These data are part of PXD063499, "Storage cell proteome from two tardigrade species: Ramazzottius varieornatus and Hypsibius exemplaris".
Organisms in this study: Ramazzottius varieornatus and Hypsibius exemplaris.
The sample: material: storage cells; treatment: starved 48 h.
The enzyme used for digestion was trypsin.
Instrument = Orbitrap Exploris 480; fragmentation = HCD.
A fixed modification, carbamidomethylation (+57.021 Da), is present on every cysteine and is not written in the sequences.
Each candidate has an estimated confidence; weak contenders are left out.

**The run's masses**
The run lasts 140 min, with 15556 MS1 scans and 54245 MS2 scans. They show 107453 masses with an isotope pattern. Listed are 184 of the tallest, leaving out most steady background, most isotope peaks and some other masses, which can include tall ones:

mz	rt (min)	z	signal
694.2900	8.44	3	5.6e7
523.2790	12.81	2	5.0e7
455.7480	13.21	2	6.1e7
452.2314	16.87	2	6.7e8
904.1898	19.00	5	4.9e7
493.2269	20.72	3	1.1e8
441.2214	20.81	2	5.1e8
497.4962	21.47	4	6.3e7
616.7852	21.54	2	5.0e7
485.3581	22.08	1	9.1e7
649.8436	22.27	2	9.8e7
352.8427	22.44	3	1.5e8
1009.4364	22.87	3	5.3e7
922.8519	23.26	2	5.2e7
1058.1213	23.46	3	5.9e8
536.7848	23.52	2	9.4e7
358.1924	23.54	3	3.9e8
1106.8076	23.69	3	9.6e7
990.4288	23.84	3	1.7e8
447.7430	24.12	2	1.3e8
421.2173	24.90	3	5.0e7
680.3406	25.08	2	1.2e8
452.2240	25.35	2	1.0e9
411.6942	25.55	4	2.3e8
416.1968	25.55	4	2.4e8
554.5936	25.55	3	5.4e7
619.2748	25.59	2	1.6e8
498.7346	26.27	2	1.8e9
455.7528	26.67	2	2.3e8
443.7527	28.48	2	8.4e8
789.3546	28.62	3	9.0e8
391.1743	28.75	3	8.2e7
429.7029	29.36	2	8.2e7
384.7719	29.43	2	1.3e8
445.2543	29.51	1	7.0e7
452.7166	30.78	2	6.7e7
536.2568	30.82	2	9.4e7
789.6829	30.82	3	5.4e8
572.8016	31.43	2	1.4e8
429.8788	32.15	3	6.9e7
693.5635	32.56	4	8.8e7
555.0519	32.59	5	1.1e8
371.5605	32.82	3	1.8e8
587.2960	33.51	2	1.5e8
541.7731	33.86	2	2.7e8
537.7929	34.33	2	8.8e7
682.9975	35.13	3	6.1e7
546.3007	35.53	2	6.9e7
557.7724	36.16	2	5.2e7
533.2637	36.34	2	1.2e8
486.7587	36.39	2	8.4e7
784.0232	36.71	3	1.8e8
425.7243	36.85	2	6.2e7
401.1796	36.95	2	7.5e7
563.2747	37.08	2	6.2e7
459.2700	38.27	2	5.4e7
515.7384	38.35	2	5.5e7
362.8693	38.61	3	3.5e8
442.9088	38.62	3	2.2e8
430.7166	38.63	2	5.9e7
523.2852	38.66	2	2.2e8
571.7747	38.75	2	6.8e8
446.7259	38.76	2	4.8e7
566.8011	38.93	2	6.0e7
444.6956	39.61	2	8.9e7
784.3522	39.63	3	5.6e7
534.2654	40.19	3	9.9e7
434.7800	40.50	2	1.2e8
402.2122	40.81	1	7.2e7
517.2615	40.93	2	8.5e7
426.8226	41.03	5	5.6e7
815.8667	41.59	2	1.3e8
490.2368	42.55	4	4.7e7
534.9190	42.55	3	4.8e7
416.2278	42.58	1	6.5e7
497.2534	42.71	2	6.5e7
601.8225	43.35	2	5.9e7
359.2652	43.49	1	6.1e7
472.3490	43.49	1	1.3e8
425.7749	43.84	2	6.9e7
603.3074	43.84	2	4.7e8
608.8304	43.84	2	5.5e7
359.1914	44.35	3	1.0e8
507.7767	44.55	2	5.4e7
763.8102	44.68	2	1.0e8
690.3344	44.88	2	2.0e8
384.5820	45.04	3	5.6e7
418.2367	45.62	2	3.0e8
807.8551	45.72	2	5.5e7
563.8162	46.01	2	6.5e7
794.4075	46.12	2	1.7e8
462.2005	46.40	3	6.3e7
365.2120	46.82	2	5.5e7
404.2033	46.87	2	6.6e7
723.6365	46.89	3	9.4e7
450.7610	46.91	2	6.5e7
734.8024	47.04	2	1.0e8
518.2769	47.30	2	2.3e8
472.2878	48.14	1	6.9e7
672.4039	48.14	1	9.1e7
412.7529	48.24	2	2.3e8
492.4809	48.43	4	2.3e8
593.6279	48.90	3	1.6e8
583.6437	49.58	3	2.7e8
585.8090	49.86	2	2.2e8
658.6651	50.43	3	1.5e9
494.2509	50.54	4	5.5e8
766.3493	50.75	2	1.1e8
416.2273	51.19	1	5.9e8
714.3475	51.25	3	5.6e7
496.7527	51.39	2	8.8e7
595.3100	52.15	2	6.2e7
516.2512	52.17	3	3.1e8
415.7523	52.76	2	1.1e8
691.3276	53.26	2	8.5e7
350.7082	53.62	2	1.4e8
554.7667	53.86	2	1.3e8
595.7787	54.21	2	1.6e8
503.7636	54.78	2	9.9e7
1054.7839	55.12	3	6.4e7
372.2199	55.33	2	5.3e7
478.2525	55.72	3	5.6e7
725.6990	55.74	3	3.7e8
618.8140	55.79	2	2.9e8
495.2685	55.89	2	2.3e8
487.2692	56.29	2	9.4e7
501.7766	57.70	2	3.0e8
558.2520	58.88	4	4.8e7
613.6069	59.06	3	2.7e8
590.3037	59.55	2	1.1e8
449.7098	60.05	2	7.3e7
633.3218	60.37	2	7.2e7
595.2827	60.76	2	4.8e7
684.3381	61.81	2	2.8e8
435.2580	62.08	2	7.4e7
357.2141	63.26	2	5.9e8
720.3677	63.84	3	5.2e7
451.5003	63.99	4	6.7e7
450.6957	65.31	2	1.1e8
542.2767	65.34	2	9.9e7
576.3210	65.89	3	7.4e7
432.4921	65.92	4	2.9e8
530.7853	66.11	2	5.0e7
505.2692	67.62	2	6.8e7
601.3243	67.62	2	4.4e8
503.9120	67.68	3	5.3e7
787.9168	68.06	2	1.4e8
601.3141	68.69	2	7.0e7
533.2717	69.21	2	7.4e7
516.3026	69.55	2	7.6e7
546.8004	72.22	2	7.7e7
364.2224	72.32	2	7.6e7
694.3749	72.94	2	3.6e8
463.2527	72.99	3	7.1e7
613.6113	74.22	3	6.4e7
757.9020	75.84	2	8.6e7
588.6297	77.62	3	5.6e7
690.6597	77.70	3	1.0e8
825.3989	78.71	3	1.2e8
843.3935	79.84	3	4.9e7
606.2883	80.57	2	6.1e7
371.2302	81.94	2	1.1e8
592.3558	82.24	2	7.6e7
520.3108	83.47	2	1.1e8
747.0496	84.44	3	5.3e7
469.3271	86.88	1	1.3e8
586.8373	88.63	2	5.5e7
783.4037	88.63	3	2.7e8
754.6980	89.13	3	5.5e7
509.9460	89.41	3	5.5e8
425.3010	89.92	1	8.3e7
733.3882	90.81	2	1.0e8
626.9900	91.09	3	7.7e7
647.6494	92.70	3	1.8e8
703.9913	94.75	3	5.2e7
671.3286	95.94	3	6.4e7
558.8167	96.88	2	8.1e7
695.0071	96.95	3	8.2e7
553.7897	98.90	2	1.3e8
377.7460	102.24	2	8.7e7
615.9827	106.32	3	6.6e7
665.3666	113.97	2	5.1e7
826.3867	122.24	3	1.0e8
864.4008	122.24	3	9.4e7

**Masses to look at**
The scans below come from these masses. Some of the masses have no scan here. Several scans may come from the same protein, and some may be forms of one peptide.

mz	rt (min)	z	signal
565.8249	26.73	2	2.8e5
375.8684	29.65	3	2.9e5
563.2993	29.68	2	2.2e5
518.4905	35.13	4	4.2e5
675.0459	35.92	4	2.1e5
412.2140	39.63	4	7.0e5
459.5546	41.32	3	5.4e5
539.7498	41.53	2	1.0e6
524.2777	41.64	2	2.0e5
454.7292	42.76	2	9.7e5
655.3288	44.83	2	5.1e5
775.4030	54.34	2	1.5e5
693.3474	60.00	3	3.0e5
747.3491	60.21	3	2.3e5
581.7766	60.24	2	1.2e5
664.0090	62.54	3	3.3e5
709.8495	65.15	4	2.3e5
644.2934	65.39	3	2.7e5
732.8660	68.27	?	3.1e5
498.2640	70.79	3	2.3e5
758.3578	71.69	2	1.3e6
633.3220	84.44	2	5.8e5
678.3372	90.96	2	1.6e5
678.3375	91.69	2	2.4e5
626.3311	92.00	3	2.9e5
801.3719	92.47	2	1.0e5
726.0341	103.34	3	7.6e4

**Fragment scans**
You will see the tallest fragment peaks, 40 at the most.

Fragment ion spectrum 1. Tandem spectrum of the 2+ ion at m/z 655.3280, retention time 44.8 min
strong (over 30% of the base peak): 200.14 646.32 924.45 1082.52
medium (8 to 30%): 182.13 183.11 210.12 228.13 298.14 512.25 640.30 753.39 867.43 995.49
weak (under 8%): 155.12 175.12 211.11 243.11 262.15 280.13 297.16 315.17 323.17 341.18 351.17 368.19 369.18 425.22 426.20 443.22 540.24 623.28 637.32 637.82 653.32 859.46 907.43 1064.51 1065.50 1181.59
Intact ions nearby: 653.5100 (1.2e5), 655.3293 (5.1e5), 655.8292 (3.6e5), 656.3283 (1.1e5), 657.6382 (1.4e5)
Best hit: QVSAGNIQSYSR
How sure: 99%
Identified fragments: {"y1": 175.12, "a2": 200.14, "b2-18": 210.12, "b2-17": 211.11, "b2": 228.13, "internal AGN": 243.11, "y2": 262.15, "b3-18": 297.16, "b3-17": 298.14, "b3": 315.17, "b4-18": 368.19, "b4-17": 369.18, "y3": 425.22, "b5-17": 426.20, "b5": 443.22, "y4": 512.25, "b6-17": 540.24, "y5-17": 623.28, "y5": 640.30, "precursor-18^2": 646.32, "b7-17": 653.32, "y6": 753.39, "y7": 867.43, "y8-17": 907.43, "y8": 924.45, "y9": 995.49, "y10-18": 1064.51, "y10-17": 1065.50, "y10": 1082.52, "y11": 1181.59}

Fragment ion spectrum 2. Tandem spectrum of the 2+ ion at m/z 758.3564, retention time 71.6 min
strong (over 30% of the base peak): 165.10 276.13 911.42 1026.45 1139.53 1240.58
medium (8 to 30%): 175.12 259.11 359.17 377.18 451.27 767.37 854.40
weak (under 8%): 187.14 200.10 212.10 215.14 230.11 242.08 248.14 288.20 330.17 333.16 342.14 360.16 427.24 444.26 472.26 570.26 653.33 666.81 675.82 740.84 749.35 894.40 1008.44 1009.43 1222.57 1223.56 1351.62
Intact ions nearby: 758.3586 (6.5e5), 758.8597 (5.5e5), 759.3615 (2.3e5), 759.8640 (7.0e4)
Best hit: FQTLDGSNSDYLR
How sure: 99%
Identified fragments: {"y1": 175.12, "internal TL-28": 187.14, "internal QT-18": 212.10, "internal TL": 215.14, "internal QT": 230.11, "a2": 248.14, "b2-17": 259.11, "b2": 276.13, "y2": 288.20, "internal TLD": 330.17, "b3-18": 359.17, "b3": 377.18, "y3": 451.27, "b4-18": 472.26, "y5": 653.33, "y12-18^2": 675.82, "b7": 749.35, "y6": 767.37, "y7": 854.40, "y8-17": 894.40, "y8": 911.42, "y9-18": 1008.44, "y9": 1026.45, "y10": 1139.53, "y11-18": 1222.57, "y11-17": 1223.56, "y11": 1240.58, "y12-17": 1351.62}

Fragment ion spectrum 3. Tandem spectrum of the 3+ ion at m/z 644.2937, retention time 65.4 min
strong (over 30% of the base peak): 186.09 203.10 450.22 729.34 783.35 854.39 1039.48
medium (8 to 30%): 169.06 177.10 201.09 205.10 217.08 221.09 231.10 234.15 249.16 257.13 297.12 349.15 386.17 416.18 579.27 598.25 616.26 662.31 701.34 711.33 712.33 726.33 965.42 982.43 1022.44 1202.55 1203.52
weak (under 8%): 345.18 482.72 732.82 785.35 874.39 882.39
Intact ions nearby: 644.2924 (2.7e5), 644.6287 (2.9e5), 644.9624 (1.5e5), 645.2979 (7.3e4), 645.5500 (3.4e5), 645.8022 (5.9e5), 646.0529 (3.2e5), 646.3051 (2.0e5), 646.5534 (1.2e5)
Best hit: TEGQAELYGQAGFESESK
How sure: 99%
Identified fragments: {"internal GF-28": 177.10, "internal GQ": 186.09, "internal AE": 201.09, "a2": 203.10, "internal GF": 205.10, "internal ES": 217.08, "internal YG": 221.09, "b2": 231.10, "y2": 234.15, "internal GQA": 257.13, "y3-18": 345.18, "internal YGQ": 349.15, "internal EGQA": 386.17, "b4": 416.18, "y4": 450.22, "y9-18^2": 482.72, "y5": 579.27, "b6-18": 598.25, "b6": 616.26, "a7": 701.34, "b7-18": 711.33, "b7-17": 712.33, "y6": 726.33, "b7": 729.34, "y7": 783.35, "y8": 854.39, "b8-18": 874.39, "y9-17": 965.42, "y9": 982.43, "y10-17": 1022.44, "y10": 1039.48, "y11": 1202.55}

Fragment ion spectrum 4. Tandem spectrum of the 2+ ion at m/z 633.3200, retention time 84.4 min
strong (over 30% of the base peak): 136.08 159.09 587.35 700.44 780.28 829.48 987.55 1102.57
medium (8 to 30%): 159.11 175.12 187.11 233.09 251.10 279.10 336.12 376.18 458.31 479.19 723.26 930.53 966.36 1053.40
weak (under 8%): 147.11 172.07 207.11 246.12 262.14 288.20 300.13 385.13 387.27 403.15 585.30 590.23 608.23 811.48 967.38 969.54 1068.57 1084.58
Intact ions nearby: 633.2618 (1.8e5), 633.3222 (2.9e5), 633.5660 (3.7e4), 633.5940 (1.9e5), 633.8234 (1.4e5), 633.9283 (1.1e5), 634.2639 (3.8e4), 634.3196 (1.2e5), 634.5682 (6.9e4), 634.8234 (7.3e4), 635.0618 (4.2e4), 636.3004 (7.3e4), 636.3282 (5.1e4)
Best hit: YDGTEIEAVLR
How sure: 99%
Identified fragments: {"immonium Y": 136.08, "y1": 175.12, "a2": 251.10, "b2": 279.10, "y2": 288.20, "b3": 336.12, "y3": 387.27, "internal DGTE": 403.15, "y4": 458.31, "y5": 587.35, "y6": 700.44, "y7": 829.48, "y8": 930.53, "y9-18": 969.54, "y9": 987.55, "y10": 1102.57}

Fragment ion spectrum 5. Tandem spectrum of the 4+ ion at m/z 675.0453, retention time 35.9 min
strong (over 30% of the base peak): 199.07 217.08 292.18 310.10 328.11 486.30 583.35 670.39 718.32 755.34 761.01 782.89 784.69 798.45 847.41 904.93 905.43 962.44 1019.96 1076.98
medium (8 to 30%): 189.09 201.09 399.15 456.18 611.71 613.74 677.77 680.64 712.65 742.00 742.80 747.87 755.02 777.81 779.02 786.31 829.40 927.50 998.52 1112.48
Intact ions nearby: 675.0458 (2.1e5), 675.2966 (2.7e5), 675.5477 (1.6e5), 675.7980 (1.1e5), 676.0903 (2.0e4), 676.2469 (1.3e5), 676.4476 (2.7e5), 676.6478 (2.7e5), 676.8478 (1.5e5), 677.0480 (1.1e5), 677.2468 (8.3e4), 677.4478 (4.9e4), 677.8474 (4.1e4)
Best hit: ESEAGANDDDEASRHDAEQSPPLTR
How sure: 99%
Identified fragments: {"a2": 189.09, "b2-18": 199.07, "internal EA": 201.09, "b2": 217.08, "y5^2": 292.18, "b3-18": 328.11, "b4-18": 399.15, "b5-18": 456.18, "y4": 486.30, "y5": 583.35, "y6": 670.39, "y19^3": 718.32, "y20^3": 742.00, "y21^3": 761.01, "y14^2": 782.89, "y22^3": 784.69, "y7": 798.45, "y15^2": 847.41, "y16^2": 904.93, "y16^2 isotope": 905.43, "y8": 927.50, "y17^2": 962.44, "y9": 998.52, "y18^2": 1019.96, "y19^2": 1076.98, "y20^2": 1112.48}

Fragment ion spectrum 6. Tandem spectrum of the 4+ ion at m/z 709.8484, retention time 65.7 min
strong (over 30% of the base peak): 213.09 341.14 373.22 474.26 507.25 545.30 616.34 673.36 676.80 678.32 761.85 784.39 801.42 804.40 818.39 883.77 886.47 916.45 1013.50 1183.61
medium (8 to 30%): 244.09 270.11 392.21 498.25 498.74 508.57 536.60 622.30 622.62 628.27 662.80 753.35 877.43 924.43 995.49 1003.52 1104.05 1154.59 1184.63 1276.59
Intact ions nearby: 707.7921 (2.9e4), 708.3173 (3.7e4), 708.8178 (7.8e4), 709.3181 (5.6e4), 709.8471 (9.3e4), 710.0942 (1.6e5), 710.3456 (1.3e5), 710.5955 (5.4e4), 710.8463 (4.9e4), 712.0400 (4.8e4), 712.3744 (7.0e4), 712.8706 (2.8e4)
Best hit: STPDGATSDGIHTYHIGLPDQGAATPTR
How sure: 90%
Identified fragments: {"internal PD": 213.09, "internal DQ": 244.09, "internal PDG": 270.11, "internal PDQ": 341.14, "y3": 373.22, "y8-18^2": 392.21, "y4": 474.26, "y10-18^2": 498.25, "y10-17^2": 498.74, "y10^2": 507.25, "y5": 545.30, "y6": 616.34, "y7": 673.36, "y8-17": 784.39, "y8": 801.42, "b16-18^2": 818.39, "y9": 916.45, "y10-18": 995.49, "y10": 1013.50, "y21^2": 1104.05, "y22^2": 1154.59, "y12": 1183.61}

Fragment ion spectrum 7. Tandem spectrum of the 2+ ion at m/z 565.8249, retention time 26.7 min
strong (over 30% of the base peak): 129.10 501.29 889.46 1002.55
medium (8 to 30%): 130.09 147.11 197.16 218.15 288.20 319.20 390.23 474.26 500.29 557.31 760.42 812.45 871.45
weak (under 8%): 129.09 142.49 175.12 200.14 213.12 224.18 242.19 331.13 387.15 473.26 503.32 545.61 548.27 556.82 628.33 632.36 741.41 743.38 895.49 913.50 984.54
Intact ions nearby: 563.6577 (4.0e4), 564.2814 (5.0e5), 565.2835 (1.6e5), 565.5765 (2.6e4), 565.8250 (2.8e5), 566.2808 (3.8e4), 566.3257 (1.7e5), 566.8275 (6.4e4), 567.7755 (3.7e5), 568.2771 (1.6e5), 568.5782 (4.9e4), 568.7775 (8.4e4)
Best hit: KIEQEIATAK
How sure: 99%
Identified fragments: {"y1-18": 129.10, "y1-17": 130.09, "y1": 147.11, "y2-18": 200.14, "y2": 218.15, "b2-18": 224.18, "b2": 242.19, "y3": 319.20, "internal EQE": 387.15, "y4": 390.23, "y5": 503.32, "precursor-18^2": 556.82, "precursor-17^2": 557.31, "b5": 628.33, "y6": 632.36, "b6": 741.41, "y7": 760.42, "b7": 812.45, "y8-18": 871.45, "y8": 889.46, "b8-18": 895.49, "b8": 913.50, "b9": 984.54, "y9": 1002.55}

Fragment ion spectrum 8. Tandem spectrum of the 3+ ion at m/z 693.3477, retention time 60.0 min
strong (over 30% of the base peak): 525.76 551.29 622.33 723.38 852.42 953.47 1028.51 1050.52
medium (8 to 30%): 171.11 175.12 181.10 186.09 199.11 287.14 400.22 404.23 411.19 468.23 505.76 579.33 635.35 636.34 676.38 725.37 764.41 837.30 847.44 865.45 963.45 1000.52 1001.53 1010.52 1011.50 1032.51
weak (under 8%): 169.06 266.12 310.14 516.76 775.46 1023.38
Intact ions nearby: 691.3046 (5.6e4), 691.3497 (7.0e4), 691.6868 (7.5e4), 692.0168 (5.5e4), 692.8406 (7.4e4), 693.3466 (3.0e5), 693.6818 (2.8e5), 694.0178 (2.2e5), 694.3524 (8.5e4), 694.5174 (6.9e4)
Best hit: ANTLVHQTYPTETAFQTR
How sure: 99%
Identified fragments: {"b2-17": 169.06, "internal PT-28": 171.11, "y1": 175.12, "internal PT-18": 181.10, "b2": 186.09, "internal PT": 199.11, "internal HQ": 266.12, "b3": 287.14, "b4": 400.22, "y3": 404.23, "y8-18^2": 468.23, "b9-18^2": 505.76, "y9-18^2": 516.76, "y9^2": 525.76, "y4": 551.29, "y5": 622.33, "b6": 636.34, "y6": 723.38, "b7": 764.41, "b8-18": 847.44, "y7": 852.42, "b8": 865.45, "y8": 953.47, "a9": 1000.52, "a9 isotope": 1001.53, "b9-18": 1010.52, "b9-17": 1011.50, "b9": 1028.51, "y9-18": 1032.51, "y9": 1050.52}

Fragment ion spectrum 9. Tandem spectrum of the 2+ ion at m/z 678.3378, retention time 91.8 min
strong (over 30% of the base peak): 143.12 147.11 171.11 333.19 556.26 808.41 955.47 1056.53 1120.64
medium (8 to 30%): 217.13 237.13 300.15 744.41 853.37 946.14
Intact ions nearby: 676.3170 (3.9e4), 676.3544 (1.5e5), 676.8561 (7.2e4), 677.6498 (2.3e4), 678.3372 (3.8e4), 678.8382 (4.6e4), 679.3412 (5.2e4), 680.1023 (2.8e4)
Best hit: GLETFSQM(ox)IWK
How sure: 99%
Identified fragments: {"a2": 143.12, "y1": 147.11, "b2": 171.11, "b3": 300.15, "y2": 333.19, "y6": 808.41, "y7": 955.47, "y8": 1056.53}

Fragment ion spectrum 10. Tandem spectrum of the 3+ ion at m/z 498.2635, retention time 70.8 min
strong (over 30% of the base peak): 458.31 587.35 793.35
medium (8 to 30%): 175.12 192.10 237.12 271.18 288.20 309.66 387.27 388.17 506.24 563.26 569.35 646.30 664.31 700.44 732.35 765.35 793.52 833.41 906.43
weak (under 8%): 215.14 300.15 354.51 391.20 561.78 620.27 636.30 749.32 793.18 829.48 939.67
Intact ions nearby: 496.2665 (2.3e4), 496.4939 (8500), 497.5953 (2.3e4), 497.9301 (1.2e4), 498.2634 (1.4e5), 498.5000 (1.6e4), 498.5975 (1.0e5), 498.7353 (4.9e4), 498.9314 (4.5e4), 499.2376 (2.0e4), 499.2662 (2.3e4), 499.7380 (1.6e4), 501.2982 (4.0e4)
Against scan 4, the neutral mass is about 227.14 Da heavier. The peaks in common include that scan's y1, y2, y3, y4, y5, y6 and y7. Shifted by that mass: that scan's b2 to 506.24 (b4 here), b3 to 563.26 (b5 here).
Best hit: ARYDGTEIEAVLR
How sure: 99%
Identified fragments: {"y1": 175.12, "y2-17": 271.18, "y2": 288.20, "internal EAV": 300.15, "y3": 387.27, "b7-18^2": 388.17, "y4": 458.31, "b4": 506.24, "b5": 563.26, "y5-18": 569.35, "y5": 587.35, "b6-18": 646.30, "b6": 664.31, "y6": 700.44, "a7": 765.35, "b7": 793.35, "y7": 829.48, "b8": 906.43}

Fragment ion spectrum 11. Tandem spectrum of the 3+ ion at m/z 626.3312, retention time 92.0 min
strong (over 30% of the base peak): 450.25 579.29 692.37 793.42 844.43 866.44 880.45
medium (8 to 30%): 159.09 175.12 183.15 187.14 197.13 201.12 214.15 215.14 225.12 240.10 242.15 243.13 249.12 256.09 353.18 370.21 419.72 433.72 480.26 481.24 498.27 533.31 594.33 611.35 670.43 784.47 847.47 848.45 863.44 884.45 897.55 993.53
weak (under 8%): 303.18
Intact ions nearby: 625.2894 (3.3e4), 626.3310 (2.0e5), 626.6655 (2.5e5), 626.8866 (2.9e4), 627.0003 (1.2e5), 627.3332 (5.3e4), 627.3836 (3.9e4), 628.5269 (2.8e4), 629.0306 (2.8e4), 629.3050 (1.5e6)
Best hit: QLQQIDGTLSTIEFQR
How sure: 99%
Identified fragments: {"y1": 175.12, "internal TL-28": 187.14, "internal TL-18": 197.13, "internal LS": 201.12, "a2": 214.15, "internal TL": 215.14, "b2-17": 225.12, "b2": 242.15, "internal IE": 243.13, "y2": 303.18, "b3-17": 353.18, "b3": 370.21, "y3": 450.25, "b4-18": 480.26, "b4-17": 481.24, "b4": 498.27, "y4": 579.29, "b5-17": 594.33, "b5": 611.35, "y5": 692.37, "y6": 793.42, "y7-17": 863.44, "b8-18": 866.44, "y7": 880.45, "b8": 884.45, "y8": 993.53}

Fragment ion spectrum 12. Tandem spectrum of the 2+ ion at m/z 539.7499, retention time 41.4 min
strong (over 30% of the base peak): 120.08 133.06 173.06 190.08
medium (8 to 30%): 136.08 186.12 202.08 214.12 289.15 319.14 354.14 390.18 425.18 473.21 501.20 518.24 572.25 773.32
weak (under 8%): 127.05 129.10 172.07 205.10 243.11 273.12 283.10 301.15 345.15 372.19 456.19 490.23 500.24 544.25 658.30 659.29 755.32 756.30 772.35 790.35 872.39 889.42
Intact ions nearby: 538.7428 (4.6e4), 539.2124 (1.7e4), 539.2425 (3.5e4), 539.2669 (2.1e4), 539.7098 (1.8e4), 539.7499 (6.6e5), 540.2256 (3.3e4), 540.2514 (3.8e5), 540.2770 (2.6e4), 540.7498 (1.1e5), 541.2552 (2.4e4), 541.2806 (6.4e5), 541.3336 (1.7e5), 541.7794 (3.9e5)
Best hit: FGNAGAASNVGN
How sure: 99%
Identified fragments: {"immonium F": 120.08, "y1": 133.06, "y2-18": 172.07, "y2-17": 173.06, "internal NV-28": 186.12, "y2": 190.08, "internal SN": 202.08, "b2": 205.10, "internal NV": 214.12, "internal GNA": 243.11, "internal ASN": 273.12, "y3": 289.15, "internal SNV": 301.15, "b3": 319.14, "internal ASNV": 372.19, "b4": 390.18, "y5": 490.23, "b6": 518.24, "b7-17": 572.25, "b8-17": 659.29, "b9-17": 773.32, "b9": 790.35, "b10-17": 872.39, "b10": 889.42}

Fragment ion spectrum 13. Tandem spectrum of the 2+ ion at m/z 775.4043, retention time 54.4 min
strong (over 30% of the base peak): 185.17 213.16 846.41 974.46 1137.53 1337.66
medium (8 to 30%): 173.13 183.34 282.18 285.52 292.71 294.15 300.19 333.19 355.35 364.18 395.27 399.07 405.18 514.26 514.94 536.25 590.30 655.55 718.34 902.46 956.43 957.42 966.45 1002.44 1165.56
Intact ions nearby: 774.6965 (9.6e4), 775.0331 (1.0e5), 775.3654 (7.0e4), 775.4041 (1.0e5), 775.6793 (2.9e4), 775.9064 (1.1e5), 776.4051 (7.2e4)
Best hit: LVSLYQQQEQASR
How sure: 99%
Identified fragments: {"a2": 185.17, "b2": 213.16, "b3-18": 282.18, "b3": 300.19, "y3": 333.19, "internal SLY": 364.18, "b4-18": 395.27, "y5": 590.30, "y6": 718.34, "y7": 846.41, "y8": 974.46, "y9": 1137.53, "y11": 1337.66}

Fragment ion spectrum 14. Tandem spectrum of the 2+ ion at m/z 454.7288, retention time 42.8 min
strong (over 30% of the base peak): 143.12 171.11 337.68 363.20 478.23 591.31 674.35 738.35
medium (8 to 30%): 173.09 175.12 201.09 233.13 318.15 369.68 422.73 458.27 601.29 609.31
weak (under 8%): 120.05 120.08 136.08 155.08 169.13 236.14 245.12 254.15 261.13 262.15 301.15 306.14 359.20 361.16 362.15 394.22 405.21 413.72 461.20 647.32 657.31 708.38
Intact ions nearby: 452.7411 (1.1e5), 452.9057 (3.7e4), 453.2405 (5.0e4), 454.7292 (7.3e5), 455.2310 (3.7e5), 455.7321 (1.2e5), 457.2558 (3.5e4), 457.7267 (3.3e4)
Best hit: GLM(ox)LDTSR
How sure: 99%
Identified fragments: {"a2": 143.12, "b2": 171.11, "y1": 175.12, "internal LM(ox)-28": 233.13, "y2-17": 245.12, "b3-64": 254.15, "internal LM(ox)": 261.13, "y2": 262.15, "b3": 318.15, "y6-64^2": 337.68, "y6-17^2": 361.16, "y3": 363.20, "y6^2": 369.68, "precursor-64^2": 422.73, "y4-17": 461.20, "y4": 478.23, "y5": 591.31, "y6-64": 674.35, "y6": 738.35}

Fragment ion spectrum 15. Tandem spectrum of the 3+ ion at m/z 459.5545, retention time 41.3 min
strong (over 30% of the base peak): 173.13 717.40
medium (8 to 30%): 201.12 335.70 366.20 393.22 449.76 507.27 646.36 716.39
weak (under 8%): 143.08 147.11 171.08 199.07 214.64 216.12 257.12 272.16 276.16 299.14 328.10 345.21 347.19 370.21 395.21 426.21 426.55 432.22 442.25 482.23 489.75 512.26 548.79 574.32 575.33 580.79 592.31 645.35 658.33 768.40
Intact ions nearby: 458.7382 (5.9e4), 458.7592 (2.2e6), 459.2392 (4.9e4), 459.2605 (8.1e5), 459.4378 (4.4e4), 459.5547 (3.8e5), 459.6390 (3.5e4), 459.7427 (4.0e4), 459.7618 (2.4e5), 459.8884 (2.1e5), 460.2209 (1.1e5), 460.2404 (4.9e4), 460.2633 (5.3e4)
Best hit: ESM(ox)DIDIERPR
How sure: 99%
Identified fragments: {"b2-18": 199.07, "y3^2": 214.64, "y5^2": 335.70, "y6^2": 393.22, "y7^2": 449.76, "y8^2": 507.27, "y9-64^2": 548.79, "y9^2": 580.79, "y6-17": 768.40}
Further peaks fit a co-eluting peptide: SLAANLAEK/2 at m/z 458.76, with y1 147.11, b2 201.12, y2 276.16, y3 347.19, y5 574.32, y6 645.35, y7 716.39

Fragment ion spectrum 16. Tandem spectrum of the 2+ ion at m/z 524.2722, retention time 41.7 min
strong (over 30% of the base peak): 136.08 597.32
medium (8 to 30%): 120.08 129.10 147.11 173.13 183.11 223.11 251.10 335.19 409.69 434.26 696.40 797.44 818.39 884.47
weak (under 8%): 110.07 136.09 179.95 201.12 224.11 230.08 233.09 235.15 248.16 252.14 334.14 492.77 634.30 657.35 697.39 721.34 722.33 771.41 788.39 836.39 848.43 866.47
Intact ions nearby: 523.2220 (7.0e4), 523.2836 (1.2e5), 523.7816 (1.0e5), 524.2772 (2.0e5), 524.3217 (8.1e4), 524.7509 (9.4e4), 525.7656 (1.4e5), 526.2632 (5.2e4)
Best hit: YSTVYVSTK
How sure: 99%
Identified fragments: {"y1-18": 129.10, "immonium Y": 136.08, "y1": 147.11, "internal TV-28": 173.13, "internal TV-18": 183.11, "internal TV": 201.12, "a2": 223.11, "b2-18": 233.09, "y2": 248.16, "b2": 251.10, "b3-18": 334.14, "y3": 335.19, "y4": 434.26, "y5": 597.32, "y6": 696.40, "y7": 797.44, "y8-18": 866.47, "y8": 884.47}

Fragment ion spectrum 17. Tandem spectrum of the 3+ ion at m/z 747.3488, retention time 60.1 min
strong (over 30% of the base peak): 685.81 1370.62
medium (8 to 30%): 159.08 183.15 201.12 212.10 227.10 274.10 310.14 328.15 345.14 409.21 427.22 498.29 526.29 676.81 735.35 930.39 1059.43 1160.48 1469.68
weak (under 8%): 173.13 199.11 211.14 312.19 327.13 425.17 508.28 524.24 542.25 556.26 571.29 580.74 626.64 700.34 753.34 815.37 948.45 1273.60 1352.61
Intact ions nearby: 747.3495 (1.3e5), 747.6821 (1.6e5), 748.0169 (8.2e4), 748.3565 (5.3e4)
Best hit: ASADPETVVPLTEDDEGHTTR
How sure: 99%
Identified fragments: {"b2": 159.08, "internal TV-28": 173.13, "internal PL-28": 183.15, "internal PE-28": 199.11, "internal TV": 201.12, "internal PL": 211.14, "b3-18": 212.10, "internal PE": 227.10, "internal SAD": 274.10, "internal PET-18": 310.14, "internal PLT": 312.19, "b4-18": 327.13, "internal PET": 328.15, "b4": 345.14, "internal PETV": 427.22, "internal PETVV": 526.29, "internal PLTED": 556.26, "y5": 571.29, "y10^2": 580.74, "y12-18^2": 676.81, "y12^2": 685.81, "y6": 700.34, "y13^2": 735.35, "b8-18": 753.34, "y7": 815.37, "y8": 930.39, "y17^2": 948.45, "y9": 1059.43, "y10": 1160.48, "y12-18": 1352.61, "y12": 1370.62, "y13": 1469.68}

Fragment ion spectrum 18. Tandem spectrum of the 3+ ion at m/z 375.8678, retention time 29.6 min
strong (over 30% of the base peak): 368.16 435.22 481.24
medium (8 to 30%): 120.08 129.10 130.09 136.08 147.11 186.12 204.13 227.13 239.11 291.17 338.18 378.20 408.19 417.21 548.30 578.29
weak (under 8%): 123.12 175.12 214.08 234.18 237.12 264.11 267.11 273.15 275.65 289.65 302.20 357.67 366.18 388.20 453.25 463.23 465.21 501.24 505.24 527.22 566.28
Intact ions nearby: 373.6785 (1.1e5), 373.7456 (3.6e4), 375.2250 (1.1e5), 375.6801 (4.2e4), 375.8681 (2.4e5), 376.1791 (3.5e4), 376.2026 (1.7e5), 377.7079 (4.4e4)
Best hit: THELPLGSSGK
How sure: 99%
Identified fragments: {"y1-18": 129.10, "y1-17": 130.09, "y1": 147.11, "y2-18": 186.12, "y2": 204.13, "b2": 239.11, "internal HE": 267.11, "y3-18": 273.15, "b5^2": 289.65, "y3": 291.17, "b3": 368.16, "y4": 378.20, "y5-18": 417.21, "y5": 435.22, "a4": 453.25, "b4-18": 463.23, "b4": 481.24, "y6": 548.30, "b5": 578.29}

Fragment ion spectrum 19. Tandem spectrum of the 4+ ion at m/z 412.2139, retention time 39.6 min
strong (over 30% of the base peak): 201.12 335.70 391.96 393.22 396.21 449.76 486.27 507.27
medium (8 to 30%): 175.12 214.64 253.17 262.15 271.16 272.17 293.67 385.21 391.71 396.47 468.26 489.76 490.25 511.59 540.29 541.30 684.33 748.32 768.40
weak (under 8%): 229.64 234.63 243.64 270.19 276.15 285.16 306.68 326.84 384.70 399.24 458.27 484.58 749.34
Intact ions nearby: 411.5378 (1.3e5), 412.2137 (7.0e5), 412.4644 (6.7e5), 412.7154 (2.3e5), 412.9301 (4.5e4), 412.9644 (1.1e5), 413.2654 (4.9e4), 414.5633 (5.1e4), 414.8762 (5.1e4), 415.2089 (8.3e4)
Compared with scan 15, the neutral mass is about 269.18 Da heavier. Recurring here: that scan's y3^2, y5^2, y6^2, y7^2 and y8^2.
Best hit: IRESM(ox)DIDIERPR
How sure: 99%
Identified fragments: {"y1": 175.12, "y3^2": 214.64, "b4-18^2": 234.63, "b4^2": 243.64, "b2-17": 253.17, "b2": 270.19, "y2": 272.17, "y5^2": 335.70, "y6-17^2": 384.70, "y6^2": 393.22, "precursor-64^4": 396.21, "precursor-64^4 isotope": 396.47, "b3": 399.24, "y7^2": 449.76, "a4": 458.27, "b4-18": 468.26, "b4": 486.27, "y8^2": 507.27, "y12^3": 511.59, "y4-17": 540.29, "b6-64": 684.33, "y6-17": 768.40}

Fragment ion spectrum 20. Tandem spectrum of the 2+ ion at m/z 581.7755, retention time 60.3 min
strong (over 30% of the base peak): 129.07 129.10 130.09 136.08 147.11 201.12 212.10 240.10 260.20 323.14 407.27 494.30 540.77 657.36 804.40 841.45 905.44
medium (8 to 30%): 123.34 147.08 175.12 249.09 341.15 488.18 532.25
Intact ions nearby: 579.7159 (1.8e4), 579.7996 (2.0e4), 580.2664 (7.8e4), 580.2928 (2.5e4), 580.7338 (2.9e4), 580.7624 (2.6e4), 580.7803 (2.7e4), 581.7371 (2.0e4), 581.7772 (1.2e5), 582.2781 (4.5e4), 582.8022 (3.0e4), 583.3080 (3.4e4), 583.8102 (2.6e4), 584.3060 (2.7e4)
Best hit: EQTM(ox)YSFIK
How sure: 99%
Identified fragments: {"y1-18": 129.10, "y1-17": 130.09, "immonium Y": 136.08, "y1": 147.11, "b2-18": 240.10, "internal TM(ox)": 249.09, "y2": 260.20, "b3-18": 341.15, "y3": 407.27, "b4-18": 488.18, "y4": 494.30, "y5": 657.36, "y6": 804.40, "y7": 905.44}

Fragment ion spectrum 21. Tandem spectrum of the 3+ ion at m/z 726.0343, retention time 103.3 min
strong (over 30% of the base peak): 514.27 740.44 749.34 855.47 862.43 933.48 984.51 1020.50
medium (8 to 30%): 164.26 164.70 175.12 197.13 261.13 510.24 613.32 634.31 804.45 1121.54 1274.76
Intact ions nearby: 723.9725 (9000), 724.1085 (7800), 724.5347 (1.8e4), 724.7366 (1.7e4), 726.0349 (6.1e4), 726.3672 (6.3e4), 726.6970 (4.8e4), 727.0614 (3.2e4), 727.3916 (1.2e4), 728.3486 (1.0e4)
Best hit: APM(ox)VVLLDEATSALDTQTER
How sure: 99%
Identified fragments: {"y1": 175.12, "b5": 514.27, "y5": 634.31, "b7": 740.44, "y6": 749.34, "b8": 855.47, "y7": 862.43, "y8": 933.48, "b9": 984.51, "y9": 1020.50, "y10": 1121.54}

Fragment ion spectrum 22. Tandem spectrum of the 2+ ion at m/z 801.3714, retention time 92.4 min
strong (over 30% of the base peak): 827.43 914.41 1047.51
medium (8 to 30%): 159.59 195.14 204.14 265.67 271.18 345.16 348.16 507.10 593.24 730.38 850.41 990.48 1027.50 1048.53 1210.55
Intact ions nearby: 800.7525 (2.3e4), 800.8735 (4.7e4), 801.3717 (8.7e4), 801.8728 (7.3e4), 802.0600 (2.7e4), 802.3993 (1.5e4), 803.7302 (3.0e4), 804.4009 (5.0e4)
Best hit: EGGFYGYPYSYIGK isolated at M+1
How sure: 90%
Identified fragments: {"y2": 204.14, "internal PYS": 348.16, "b6-18": 593.24, "y6": 730.38, "y7": 827.43, "y8": 990.48, "y9": 1047.51}

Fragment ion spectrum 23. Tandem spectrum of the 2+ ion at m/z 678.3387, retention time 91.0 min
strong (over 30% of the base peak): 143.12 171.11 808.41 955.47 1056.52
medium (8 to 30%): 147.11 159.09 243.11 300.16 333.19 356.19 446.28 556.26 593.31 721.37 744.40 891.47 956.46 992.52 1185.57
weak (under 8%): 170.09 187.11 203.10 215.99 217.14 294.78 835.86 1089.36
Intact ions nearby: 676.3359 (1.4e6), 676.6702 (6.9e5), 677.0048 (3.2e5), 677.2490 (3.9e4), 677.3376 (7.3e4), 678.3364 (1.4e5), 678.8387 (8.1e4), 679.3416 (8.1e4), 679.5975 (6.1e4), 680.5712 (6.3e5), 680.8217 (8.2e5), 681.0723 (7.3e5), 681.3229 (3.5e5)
Same precursor as scan 9. The peaks in common include scan 9's b2, b3, y1, y2, y6, y7 and y8.
Best hit: GLETFSQM(ox)IWK
How sure: 99%
Identified fragments: {"a2": 143.12, "y1": 147.11, "immonium W": 159.09, "b2": 171.11, "b3": 300.16, "y2": 333.19, "y3": 446.28, "y4": 593.31, "y5": 721.37, "y6-64": 744.40, "y6": 808.41, "y7-64": 891.47, "y7": 955.47, "y8-64": 992.52, "y8": 1056.52, "y9": 1185.57}

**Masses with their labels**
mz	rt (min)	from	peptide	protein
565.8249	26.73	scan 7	KIEQEIATAK	Uncharacterized protein (A0A1D1VSJ2)
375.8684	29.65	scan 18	THELPLGSSGK	Nidogen-1 (A0A1D1V1E2)
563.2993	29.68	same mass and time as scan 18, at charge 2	THELPLGSSGK	Nidogen-1 (A0A1D1V1E2)
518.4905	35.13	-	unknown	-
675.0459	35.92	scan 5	ESEAGANDDDEASRHDAEQSPPLTR	Nidogen-1 (A0A1D1V1E2)
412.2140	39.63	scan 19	IRESM(ox)DIDIERPR	Attacin C-terminal domain-containing protein (A0A1D1US90)
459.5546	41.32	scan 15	ESM(ox)DIDIERPR	Attacin C-terminal domain-containing protein (A0A1D1US90)
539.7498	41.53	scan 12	FGNAGAASNVGN	Attacin C-terminal domain-containing protein (A0A1D1US90)
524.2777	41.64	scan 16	YSTVYVSTK	Nidogen-1 (A0A1D1V1E2)
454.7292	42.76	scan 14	GLM(ox)LDTSR	Beta-hexosaminidase (A0A1D1VY49)
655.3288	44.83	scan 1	QVSAGNIQSYSR	Nidogen-1 (A0A1D1V1E2)
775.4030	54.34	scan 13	LVSLYQQQEQASR	Nidogen-1 (A0A1D1V1E2)
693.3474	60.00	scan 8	ANTLVHQTYPTETAFQTR	Nidogen-1 (A0A1D1V1E2)
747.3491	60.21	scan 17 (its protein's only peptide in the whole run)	ASADPETVVPLTEDDEGHTTR	Pyrroloquinoline quinone-dependent pyranose dehydrogenase beta-propeller domain-containing protein (A0A1D1W0P0) (rests on one peptide)
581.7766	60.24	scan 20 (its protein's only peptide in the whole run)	EQTM(ox)YSFIK	Proline dehydrogenase (A0A1D1VWD1) (rests on one peptide)
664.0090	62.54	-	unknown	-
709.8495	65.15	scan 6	STPDGATSDGIHTYHIGLPDQGAATPTR	Nidogen-1 (A0A1D1V1E2)
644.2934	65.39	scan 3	TEGQAELYGQAGFESESK	Nidogen-1 (A0A1D1V1E2)
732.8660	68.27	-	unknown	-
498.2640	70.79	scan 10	ARYDGTEIEAVLR	Nidogen-1 (A0A1D1V1E2)
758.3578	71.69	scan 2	FQTLDGSNSDYLR	Nidogen-1 (A0A1D1V1E2)
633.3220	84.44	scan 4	YDGTEIEAVLR	Nidogen-1 (A0A1D1V1E2)
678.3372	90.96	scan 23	GLETFSQM(ox)IWK	Beta-hexosaminidase (A0A1D1VY49)
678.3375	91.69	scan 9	GLETFSQM(ox)IWK	Beta-hexosaminidase (A0A1D1VY49)
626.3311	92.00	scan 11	QLQQIDGTLSTIEFQR	Uncharacterized protein (A0A1D1VSJ2)
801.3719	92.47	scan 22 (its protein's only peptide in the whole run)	EGGFYGYPYSYIGK isolated at M+1	Pyrroloquinoline quinone-dependent pyranose dehydrogenase beta-propeller domain-containing protein (A0A1D1W0P0) (rests on one peptide)
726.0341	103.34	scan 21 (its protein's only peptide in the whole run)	APM(ox)VVLLDEATSALDTQTER	ATP-binding cassette sub-family B member 6 (A0A1D1VHJ2) (rests on one peptide)

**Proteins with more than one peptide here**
- Scans 1, 2, 3, 4, 5, 6, 8, 10, 13, 16 and 18: 11 peptides of Nidogen-1 (RvY_07242-1, A0A1D1V1E2). These scans cover residues 69-77, 131-148, 202-232, 238-290, 523-534, 576-588, 903-915 and 1084-1094 of its 1146 residues.
- Scans 7 and 11: 2 peptides of Uncharacterized protein (RvY_14805-1, A0A1D1VSJ2). These scans cover residues 43-52 and 75-90 of its 230 residues.
- Scans 9, 14 and 23: 2 peptides of Beta-hexosaminidase (RvY_13942-1, A0A1D1VY49). These scans cover residues 165-175 and 198-205 of its 567 residues.
- Scans 12, 15 and 19: 3 peptides of Attacin C-terminal domain-containing protein (RvY_04623, A0A1D1US90). These scans cover residues 90-102 and 227-238 of its 240 residues.
- Scans 17 and 22: 2 peptides of Pyrroloquinoline quinone-dependent pyranose dehydrogenase beta-propeller domain-containing protein (RvY_16739, A0A1D1W0P0). These scans cover residues 167-187 and 285-298 of its 431 residues.